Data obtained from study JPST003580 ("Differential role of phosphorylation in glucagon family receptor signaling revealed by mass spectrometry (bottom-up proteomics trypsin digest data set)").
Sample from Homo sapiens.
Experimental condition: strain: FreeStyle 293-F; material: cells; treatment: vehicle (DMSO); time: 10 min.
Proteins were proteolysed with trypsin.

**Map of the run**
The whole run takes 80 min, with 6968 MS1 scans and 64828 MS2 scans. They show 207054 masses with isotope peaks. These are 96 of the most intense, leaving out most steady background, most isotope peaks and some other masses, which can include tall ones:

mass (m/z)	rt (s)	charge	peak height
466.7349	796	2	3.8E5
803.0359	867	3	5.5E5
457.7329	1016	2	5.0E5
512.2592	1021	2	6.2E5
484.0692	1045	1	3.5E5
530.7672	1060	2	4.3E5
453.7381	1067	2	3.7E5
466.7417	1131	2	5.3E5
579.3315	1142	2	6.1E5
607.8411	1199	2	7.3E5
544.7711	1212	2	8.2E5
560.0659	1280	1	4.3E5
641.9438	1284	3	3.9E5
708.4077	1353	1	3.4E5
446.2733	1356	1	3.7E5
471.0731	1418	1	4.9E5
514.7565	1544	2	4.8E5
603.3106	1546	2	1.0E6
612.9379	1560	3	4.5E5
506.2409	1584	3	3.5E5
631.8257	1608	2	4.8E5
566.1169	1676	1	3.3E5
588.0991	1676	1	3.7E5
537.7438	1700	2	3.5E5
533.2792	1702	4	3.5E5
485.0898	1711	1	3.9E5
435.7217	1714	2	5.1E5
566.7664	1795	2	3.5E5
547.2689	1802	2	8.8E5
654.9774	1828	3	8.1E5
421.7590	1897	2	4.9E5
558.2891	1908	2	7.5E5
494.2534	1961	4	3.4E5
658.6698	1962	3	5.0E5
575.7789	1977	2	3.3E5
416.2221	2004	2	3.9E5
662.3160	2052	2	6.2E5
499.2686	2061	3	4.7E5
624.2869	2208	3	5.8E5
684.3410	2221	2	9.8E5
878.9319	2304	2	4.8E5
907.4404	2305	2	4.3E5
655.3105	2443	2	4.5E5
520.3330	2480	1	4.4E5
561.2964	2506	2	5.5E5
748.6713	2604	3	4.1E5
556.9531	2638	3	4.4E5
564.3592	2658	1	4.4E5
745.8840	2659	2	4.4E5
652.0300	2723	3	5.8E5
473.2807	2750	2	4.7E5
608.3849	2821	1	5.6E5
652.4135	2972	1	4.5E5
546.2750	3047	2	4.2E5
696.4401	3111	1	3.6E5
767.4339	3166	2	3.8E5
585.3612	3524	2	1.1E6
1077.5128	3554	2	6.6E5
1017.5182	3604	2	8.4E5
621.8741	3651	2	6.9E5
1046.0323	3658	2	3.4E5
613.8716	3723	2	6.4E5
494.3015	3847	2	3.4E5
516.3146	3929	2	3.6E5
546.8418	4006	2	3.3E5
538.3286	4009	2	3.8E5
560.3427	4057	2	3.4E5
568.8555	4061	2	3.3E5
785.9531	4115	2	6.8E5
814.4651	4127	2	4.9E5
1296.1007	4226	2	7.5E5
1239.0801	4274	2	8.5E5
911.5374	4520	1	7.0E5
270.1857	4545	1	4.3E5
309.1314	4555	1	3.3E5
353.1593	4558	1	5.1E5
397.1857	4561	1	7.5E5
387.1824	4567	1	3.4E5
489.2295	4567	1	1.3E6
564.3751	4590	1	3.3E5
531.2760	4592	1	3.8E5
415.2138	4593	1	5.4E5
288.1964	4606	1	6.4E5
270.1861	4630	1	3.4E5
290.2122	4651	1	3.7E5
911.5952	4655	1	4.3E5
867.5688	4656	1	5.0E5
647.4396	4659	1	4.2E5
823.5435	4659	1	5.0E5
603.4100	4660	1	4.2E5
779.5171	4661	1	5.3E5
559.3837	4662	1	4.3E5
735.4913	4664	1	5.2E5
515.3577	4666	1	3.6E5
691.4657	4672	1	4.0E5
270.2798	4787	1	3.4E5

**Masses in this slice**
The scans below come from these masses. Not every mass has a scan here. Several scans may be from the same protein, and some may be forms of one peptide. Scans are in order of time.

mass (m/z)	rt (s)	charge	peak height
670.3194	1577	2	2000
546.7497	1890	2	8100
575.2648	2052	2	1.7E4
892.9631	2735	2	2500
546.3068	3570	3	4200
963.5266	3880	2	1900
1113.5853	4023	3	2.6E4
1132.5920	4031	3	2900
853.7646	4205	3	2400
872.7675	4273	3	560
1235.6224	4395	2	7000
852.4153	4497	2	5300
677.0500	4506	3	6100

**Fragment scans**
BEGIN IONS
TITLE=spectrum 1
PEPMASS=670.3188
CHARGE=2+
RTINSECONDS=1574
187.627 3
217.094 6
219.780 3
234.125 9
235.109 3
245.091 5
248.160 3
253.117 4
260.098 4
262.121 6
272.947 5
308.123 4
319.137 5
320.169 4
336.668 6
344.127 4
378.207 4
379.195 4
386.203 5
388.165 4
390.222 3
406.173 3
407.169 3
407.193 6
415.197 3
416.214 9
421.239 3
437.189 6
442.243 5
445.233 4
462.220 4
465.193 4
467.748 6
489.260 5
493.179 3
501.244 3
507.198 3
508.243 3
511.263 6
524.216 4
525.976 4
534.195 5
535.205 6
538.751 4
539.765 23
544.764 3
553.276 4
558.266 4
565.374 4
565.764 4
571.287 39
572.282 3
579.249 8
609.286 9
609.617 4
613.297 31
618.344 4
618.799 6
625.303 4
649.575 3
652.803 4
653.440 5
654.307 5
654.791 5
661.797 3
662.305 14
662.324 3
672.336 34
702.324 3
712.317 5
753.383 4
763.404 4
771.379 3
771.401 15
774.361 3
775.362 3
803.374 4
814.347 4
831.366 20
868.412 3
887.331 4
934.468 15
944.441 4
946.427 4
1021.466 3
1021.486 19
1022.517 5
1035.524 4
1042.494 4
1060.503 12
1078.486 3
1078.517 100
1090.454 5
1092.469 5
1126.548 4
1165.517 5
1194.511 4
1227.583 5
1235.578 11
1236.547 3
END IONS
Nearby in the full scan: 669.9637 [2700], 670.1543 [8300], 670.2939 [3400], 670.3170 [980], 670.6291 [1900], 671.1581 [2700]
Candidates: {"NFGSYVTHE(cam)TK": "low", "NFGSYVTH(cam)ETK": "very low"}
The peaks do not settle the modification site.
Labelled peaks (best match): 248.160 y2, 571.287 y4, 672.336 y5, 336.668 y5^2, 771.401 y6, 386.203 y6^2, 934.468 y7, 1021.486 y8, 1078.517 y9, 539.765 y9^2, 613.297 y10^2, 262.121 b2, 319.137 b3, 406.173 b4, 1092.469 b9, 416.214 y3-18, 553.276 y4-18, 753.383 y6-18, 1060.503 y9-18, 245.091 b2-17, 388.165 b4-18, 234.125 a2, 661.797 p-17^2, 308.123 internal-GSY, 407.193 internal-GSYV, 501.244 internal-YVTH

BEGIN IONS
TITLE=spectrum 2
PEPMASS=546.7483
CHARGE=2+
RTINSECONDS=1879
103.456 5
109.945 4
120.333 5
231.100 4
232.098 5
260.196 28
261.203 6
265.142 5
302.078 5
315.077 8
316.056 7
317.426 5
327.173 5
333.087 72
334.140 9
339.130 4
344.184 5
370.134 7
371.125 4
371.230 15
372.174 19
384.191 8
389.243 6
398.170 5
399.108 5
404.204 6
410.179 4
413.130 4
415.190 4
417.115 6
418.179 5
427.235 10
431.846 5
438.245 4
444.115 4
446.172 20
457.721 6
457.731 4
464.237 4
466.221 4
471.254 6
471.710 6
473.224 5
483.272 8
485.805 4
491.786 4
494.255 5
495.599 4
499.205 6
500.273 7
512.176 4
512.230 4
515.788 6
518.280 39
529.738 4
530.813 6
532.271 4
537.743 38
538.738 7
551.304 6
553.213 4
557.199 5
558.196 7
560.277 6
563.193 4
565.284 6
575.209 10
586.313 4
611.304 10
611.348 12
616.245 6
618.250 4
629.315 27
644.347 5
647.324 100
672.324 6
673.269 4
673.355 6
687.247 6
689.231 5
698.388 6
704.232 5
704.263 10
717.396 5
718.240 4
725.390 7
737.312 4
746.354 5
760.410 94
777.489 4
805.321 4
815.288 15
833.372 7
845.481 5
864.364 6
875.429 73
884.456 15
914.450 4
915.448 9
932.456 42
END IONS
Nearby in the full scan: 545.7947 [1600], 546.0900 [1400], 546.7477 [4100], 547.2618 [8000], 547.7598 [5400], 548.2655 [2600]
Candidates: {"C(cam)GDLEEELK": "very high"}
Labelled peaks: 260.196 y2, 389.243 y3, 518.280 y4, 647.324 y5, 760.410 y6, 875.429 y7, 932.456 y8, 333.087 b3, 446.172 b4, 575.209 b5, 704.263 b6, 371.230 y3-18, 500.273 y4-18, 629.315 y5-18, 914.450 y8-18, 457.731 y8-18^2, 315.077 b3-18, 557.199 b5-18, 815.288 b7-18, 537.743 p-18^2, 372.174 internal-LEE

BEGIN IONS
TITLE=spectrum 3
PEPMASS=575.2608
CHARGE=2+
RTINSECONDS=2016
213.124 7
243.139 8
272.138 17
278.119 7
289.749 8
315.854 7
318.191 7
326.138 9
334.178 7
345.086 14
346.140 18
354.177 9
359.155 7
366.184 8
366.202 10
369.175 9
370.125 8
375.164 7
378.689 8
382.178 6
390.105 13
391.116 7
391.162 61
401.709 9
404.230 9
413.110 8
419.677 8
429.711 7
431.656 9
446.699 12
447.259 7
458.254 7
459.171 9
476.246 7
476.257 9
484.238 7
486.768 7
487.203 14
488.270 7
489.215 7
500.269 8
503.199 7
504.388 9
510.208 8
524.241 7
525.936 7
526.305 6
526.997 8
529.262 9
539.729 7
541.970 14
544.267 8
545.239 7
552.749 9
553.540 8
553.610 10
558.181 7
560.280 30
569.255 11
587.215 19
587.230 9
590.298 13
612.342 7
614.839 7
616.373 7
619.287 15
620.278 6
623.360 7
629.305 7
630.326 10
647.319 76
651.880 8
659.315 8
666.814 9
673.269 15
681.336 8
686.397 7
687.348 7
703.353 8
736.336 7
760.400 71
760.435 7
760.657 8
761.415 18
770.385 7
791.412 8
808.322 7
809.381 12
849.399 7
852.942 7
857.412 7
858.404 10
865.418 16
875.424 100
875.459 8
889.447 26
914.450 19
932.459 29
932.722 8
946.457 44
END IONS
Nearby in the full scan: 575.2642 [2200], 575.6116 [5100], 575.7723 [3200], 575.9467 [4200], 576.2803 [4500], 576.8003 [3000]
Candidates: {"(cam)-C(cam)GDLEEELK": "very low"}
Labelled peaks: 647.319 y5, 760.400 y6, 875.424 y7, 932.459 y8, 390.105 b3, 503.199 b4, 500.269 y4-18, 629.305 y5-18, 857.412 y7-18, 858.404 y7-17, 429.711 y7-17^2, 914.450 y8-18, 487.203 internal-DLEE

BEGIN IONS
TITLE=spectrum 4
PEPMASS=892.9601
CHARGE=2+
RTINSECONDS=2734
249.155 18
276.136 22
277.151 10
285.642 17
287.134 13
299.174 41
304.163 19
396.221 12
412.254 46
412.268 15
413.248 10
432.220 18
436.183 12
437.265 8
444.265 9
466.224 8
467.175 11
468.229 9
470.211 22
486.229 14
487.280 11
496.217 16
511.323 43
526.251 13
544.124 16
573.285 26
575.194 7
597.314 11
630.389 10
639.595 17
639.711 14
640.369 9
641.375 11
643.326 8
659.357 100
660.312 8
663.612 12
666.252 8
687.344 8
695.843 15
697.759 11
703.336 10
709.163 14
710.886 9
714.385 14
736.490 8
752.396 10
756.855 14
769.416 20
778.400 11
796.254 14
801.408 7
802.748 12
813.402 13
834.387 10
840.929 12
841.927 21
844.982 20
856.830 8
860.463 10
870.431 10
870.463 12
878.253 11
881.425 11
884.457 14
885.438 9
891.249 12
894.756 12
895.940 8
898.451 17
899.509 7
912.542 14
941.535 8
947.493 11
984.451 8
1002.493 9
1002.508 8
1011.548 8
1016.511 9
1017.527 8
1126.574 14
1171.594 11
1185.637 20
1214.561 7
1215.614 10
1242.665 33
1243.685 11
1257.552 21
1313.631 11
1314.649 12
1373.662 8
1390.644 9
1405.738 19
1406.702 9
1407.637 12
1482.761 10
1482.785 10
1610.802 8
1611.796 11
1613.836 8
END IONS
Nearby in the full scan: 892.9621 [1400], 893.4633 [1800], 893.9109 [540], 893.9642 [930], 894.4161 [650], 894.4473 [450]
Candidates: {"(cam)-IQLVEEELDRAQER": "moderate"}
Labelled peaks: 304.163 y2, 432.220 y3, 659.357 y5, 1016.511 y8, 573.285 y9^2, 1373.662 y11, 687.344 y11^2, 299.174 b2, 412.254 b3, 511.323 b4, 640.369 b5, 769.416 b6, 898.451 b7, 1011.548 b8, 1126.574 b9, 1610.802 b13, 287.134 y2-17, 486.229 y4-17, 870.431 y7-17, 1257.552 y10-17, 752.396 b6-17, 881.425 b7-17, 870.463 a7, 884.457 p-17^2, 1611.796 b13+i

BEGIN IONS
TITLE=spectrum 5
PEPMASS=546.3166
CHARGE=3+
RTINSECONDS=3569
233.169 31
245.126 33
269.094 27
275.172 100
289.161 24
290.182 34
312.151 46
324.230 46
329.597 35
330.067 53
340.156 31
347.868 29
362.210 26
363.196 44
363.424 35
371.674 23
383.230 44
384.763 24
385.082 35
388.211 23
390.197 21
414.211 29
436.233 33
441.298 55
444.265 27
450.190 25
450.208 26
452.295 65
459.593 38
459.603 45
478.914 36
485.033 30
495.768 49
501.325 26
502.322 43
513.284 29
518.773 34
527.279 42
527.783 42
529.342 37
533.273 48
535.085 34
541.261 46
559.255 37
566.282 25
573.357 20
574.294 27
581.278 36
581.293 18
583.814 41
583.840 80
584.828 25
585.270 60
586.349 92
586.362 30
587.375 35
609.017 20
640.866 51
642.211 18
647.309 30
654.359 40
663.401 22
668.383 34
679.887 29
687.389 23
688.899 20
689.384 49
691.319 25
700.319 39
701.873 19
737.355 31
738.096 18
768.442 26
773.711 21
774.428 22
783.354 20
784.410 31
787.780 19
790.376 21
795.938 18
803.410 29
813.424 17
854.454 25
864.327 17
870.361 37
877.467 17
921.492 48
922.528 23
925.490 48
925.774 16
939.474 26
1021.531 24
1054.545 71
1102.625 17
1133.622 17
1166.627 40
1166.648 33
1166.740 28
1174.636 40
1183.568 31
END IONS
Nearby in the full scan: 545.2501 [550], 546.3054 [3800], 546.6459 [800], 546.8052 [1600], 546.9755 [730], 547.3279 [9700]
Candidates: no reliable match

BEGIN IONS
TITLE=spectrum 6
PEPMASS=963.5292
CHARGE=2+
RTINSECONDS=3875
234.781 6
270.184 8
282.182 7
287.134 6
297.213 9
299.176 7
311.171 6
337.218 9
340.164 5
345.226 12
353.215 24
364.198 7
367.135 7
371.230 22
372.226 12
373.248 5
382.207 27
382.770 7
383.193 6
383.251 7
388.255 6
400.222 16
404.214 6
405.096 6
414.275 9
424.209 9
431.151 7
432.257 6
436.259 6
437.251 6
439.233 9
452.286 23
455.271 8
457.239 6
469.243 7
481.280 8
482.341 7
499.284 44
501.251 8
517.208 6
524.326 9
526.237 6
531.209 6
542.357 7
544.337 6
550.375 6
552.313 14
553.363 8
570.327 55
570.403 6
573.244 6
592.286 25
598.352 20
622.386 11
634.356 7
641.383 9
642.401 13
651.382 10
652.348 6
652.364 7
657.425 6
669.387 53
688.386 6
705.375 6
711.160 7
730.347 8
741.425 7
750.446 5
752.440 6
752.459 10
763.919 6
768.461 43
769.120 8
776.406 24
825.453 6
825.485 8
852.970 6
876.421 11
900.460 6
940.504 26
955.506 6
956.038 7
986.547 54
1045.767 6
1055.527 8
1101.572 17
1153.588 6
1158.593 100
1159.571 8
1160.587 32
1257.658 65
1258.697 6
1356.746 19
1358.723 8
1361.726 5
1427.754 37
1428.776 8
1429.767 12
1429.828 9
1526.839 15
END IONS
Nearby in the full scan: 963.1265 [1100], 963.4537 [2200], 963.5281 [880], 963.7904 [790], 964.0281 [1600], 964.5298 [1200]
Candidates: {"AQSLVAVVGDPIALC(cam)SIGR": "very high"}
Labelled peaks: 345.226 y3, 432.257 y4, 592.286 y5, 705.375 y6, 776.406 y7, 986.547 y9, 1101.572 y10, 1158.593 y11, 1257.658 y12, 1356.746 y13, 1427.754 y14, 1526.839 y15, 763.919 y15^2, 287.134 b3, 400.222 b4, 499.284 b5, 570.327 b6, 669.387 b7, 768.461 b8, 825.485 b9, 940.504 b10, 382.207 b4-18, 383.193 b4-17, 481.280 b5-18, 552.313 b6-18, 651.382 b7-18, 652.364 b7-17, 750.446 b8-18, 372.226 a4, 282.182 internal-PIA, 371.230 internal-SLVA

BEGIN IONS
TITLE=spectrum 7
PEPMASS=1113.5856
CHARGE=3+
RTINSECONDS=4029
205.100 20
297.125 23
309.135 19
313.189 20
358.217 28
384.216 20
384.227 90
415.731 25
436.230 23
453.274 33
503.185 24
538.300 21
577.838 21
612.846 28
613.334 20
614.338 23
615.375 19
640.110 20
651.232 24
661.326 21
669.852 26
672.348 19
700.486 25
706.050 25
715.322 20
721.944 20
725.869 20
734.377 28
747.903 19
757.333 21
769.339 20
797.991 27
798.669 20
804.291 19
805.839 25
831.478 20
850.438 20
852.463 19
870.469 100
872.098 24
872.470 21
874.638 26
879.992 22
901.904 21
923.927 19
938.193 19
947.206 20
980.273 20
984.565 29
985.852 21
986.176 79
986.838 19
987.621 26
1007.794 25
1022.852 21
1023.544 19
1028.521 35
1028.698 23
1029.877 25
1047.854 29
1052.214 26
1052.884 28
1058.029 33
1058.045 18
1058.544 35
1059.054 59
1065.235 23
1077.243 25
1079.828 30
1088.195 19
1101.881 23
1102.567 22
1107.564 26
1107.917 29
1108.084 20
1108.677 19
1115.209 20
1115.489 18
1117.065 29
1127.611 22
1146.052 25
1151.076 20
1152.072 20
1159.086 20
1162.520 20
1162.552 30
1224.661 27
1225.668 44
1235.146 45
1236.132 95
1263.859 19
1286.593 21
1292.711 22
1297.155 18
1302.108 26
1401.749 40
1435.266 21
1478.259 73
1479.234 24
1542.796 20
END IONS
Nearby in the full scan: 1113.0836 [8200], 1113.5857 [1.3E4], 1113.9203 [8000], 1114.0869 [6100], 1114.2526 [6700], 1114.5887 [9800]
Candidates: {"AIAQPGPILPSHLNSFIDENPSGLPIGEALDR": "low"}
Labelled peaks: 870.469 y8, 1127.611 y11, 1224.661 y12, 669.852 y13^2, 734.377 y14^2, 1478.259 y28^2, 1052.214 y30^3, 384.227 b4, 538.300 b6, 1058.045 b20^2, 1235.146 b24^2, 852.463 y8-18, 1023.544 y10-17, 725.869 y14-17^2, 1107.917 p-17^3, 313.189 internal-IAQ, 1058.544 b20^2+i, 1059.054 b20^2+2i

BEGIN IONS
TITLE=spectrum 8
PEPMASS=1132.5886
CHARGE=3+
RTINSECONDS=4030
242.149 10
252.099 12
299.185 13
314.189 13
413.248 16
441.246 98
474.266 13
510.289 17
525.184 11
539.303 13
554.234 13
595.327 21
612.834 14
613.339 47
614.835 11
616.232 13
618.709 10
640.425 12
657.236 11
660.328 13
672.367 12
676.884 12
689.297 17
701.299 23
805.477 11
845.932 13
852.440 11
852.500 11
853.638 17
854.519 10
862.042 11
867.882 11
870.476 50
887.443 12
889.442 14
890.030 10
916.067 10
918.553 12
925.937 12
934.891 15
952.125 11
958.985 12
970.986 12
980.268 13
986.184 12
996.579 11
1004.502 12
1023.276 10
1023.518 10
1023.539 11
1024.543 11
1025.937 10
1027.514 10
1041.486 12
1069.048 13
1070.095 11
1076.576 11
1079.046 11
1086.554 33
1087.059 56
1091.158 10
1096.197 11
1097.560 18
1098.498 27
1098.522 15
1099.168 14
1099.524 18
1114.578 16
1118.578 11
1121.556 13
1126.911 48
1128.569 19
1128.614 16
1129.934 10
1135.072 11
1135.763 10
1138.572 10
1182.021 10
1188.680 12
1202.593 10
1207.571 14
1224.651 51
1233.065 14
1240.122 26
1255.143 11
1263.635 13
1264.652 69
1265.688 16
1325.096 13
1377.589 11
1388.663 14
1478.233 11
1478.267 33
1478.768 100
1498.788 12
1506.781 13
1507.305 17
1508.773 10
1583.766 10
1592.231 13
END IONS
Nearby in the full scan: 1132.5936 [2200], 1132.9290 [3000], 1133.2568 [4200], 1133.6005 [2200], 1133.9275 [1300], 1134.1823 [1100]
Candidates: {"(cam)-AIAQPGPILPSHLNSFIDENPSGLPIGEALDR": "very low"}
Labelled peaks: 474.266 y4, 660.328 y6, 870.476 y8, 1224.651 y12, 612.834 y12^2, 1079.046 y20^2, 1478.267 y28^2, 242.149 b2, 441.246 b4, 595.327 b6, 918.553 b9, 676.884 b13^2, 1086.554 b20^2, 1135.072 b21^2, 1263.635 b24^2, 1023.539 y10-17, 1138.572 y21-18^2, 1255.143 b24-17^2, 413.248 a4, 1126.911 p-17^3, 1024.543 y10-17+i, 1087.059 b20^2+i, 1478.768 y28^2+i

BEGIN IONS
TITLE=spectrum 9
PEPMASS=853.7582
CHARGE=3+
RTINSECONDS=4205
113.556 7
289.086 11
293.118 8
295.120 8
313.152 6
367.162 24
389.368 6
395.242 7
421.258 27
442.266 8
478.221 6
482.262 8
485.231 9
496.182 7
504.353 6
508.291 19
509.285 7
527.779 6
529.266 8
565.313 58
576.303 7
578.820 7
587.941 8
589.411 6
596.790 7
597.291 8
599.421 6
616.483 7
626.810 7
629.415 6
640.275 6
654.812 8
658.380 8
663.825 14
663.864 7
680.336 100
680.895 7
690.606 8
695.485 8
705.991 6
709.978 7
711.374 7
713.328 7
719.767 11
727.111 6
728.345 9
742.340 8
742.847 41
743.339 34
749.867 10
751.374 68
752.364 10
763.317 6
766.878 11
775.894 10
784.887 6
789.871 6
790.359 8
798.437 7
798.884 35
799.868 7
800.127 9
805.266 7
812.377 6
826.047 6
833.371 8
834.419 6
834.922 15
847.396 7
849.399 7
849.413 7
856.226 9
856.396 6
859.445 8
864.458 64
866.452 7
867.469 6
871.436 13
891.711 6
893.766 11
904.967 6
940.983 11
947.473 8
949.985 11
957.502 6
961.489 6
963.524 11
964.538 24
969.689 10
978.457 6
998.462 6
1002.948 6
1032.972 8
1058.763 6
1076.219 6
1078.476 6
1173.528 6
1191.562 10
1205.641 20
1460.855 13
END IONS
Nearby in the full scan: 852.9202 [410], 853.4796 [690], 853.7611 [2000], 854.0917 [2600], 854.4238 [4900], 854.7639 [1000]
Candidates: {"YGLFQHIC(cam)TAYELVLADGSFVR": "very high"}
Labelled peaks: 421.258 y3, 508.291 y4, 565.313 y5, 680.336 y6, 751.374 y7, 864.458 y8, 963.524 y9, 482.262 y9^2, 1205.641 y11, 859.445 b7, 1191.562 b10, 742.340 b12^2, 798.884 b13^2, 904.967 b15^2, 711.374 y13-18^2, 728.345 b6-18, 1173.528 b10-18, 789.871 b13-18^2, 790.359 b13-17^2

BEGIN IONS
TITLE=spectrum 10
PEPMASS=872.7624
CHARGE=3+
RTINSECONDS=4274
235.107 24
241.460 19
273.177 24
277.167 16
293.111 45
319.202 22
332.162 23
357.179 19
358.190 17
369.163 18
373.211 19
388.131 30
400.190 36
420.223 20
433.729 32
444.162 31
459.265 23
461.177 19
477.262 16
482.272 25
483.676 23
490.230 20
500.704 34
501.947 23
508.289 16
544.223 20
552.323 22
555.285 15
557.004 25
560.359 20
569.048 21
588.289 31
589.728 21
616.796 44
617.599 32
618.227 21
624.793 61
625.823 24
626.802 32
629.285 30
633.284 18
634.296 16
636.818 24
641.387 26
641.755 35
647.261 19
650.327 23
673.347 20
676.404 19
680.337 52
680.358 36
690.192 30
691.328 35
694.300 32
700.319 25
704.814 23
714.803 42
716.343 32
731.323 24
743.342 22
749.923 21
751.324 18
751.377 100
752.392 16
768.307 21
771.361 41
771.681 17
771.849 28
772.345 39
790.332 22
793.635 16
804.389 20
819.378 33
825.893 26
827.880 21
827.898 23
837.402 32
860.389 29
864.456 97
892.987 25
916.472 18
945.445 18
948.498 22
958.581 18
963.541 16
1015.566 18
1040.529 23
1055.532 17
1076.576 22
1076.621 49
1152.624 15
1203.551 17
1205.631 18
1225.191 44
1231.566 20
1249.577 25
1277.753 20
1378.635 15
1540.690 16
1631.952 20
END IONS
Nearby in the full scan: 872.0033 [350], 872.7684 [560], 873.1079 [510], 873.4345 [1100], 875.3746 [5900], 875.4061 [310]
Candidates: {"(cam)-YGLFQHIC(cam)TAYELVLADGSFVR": "very low", "YGLFQH(cam)IC(cam)TAYELVLADGSFVR": "very low"}
The peaks do not settle the modification site.
Labelled peaks (best match): 508.289 y4, 680.337 y6, 751.377 y7, 864.456 y8, 963.541 y9, 482.272 y9^2, 1076.621 y10, 1205.631 y11, 916.472 b7, 624.793 b10^2, 1540.690 b12, 332.162 y6-17^2, 1231.566 b10-17

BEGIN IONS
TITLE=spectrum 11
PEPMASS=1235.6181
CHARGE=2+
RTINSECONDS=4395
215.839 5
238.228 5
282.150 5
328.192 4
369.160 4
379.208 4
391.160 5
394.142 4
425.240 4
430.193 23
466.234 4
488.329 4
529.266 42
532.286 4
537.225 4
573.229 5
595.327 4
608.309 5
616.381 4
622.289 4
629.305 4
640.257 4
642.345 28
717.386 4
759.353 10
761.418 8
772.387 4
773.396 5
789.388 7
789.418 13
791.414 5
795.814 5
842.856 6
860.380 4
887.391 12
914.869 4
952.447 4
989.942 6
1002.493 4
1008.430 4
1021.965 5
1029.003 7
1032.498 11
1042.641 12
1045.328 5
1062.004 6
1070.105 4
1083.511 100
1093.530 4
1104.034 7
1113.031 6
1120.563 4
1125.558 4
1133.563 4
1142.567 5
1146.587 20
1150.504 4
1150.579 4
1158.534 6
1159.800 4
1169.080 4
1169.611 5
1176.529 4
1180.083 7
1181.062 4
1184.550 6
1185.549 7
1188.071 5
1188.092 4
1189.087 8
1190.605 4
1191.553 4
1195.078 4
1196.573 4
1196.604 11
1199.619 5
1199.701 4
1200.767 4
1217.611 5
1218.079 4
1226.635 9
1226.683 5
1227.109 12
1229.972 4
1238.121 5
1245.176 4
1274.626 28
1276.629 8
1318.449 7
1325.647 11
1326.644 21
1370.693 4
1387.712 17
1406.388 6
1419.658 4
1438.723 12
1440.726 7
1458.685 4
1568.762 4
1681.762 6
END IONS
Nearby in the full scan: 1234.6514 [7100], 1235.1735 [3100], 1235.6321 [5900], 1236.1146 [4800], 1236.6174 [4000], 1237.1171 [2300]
Candidates: {"(cam)-SGVEVLFNELEIPVEEYSFGR": "moderate"}
Labelled peaks: 379.208 y3, 466.234 y4, 629.305 y5, 887.391 y7, 1083.511 y9, 1196.604 y10, 1325.647 y11, 1438.723 y12, 430.193 b4, 529.266 b5, 642.345 b6, 789.418 b7, 1032.498 b9, 1274.626 b11, 1387.712 b12, 1370.693 b12-17, 761.418 a7, 1227.109 p-17^2, 391.160 internal-FNE

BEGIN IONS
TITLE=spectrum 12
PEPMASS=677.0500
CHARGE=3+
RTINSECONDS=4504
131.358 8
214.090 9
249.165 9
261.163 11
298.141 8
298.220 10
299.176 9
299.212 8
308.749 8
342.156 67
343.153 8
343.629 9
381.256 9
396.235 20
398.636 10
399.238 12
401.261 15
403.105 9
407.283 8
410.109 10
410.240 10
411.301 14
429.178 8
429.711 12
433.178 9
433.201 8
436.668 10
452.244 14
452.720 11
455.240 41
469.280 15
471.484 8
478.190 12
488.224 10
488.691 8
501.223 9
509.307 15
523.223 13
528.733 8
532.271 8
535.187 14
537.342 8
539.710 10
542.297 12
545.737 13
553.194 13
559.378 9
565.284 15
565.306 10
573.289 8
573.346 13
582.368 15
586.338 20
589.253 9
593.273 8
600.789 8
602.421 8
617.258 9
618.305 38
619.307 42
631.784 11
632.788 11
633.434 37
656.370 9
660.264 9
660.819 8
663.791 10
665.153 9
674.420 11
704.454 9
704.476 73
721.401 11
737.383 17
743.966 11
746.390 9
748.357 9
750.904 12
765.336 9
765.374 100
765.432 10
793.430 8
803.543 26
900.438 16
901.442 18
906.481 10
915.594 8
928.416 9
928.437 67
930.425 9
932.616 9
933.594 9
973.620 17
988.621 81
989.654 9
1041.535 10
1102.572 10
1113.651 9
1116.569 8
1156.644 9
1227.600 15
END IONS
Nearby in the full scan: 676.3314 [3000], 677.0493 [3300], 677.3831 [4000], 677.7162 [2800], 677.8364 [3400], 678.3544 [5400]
Candidates: {"(cam)-HFIYFYLGQVAILLFK": "moderate"}
Labelled peaks: 633.434 y5, 704.476 y6, 803.543 y7, 988.621 y9, 342.156 b2, 455.240 b3, 618.305 b4, 765.374 b5, 928.437 b6, 1041.535 b7, 746.390 b12-18^2, 737.383 a5, 900.438 a6, 411.301 internal-AILL

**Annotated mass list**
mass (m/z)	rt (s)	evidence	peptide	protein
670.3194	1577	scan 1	NFGSYVTHE(cam)TK (only a guess)	DYNLL1 (or a close relative), if the peptide is right
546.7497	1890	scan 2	C(cam)GDLEEELK	TPM4 (or a close relative)
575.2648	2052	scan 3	(cam)-C(cam)GDLEEELK (only a guess)	TPM4 (or a close relative), if the peptide is right
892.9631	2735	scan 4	(cam)-IQLVEEELDRAQER (uncertain)	TPM4 (or a close relative), if the peptide is right
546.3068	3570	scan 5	not assigned	-
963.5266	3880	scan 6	AQSLVAVVGDPIALC(cam)SIGR	HELZ
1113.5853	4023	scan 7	AIAQPGPILPSHLNSFIDENPSGLPIGEALDR (uncertain)	HELZ, if the peptide is right
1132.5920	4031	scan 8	(cam)-AIAQPGPILPSHLNSFIDENPSGLPIGEALDR (only a guess)	HELZ, if the peptide is right
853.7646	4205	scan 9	YGLFQHIC(cam)TAYELVLADGSFVR	DHCR24
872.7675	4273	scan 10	(cam)-YGLFQHIC(cam)TAYELVLADGSFVR (only a guess)	DHCR24, if the peptide is right
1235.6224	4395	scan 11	(cam)-SGVEVLFNELEIPVEEYSFGR (uncertain)	MYO1B, if the peptide is right
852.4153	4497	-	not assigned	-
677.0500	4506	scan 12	(cam)-HFIYFYLGQVAILLFK (uncertain)	DYNLL1 (or a close relative), if the peptide is right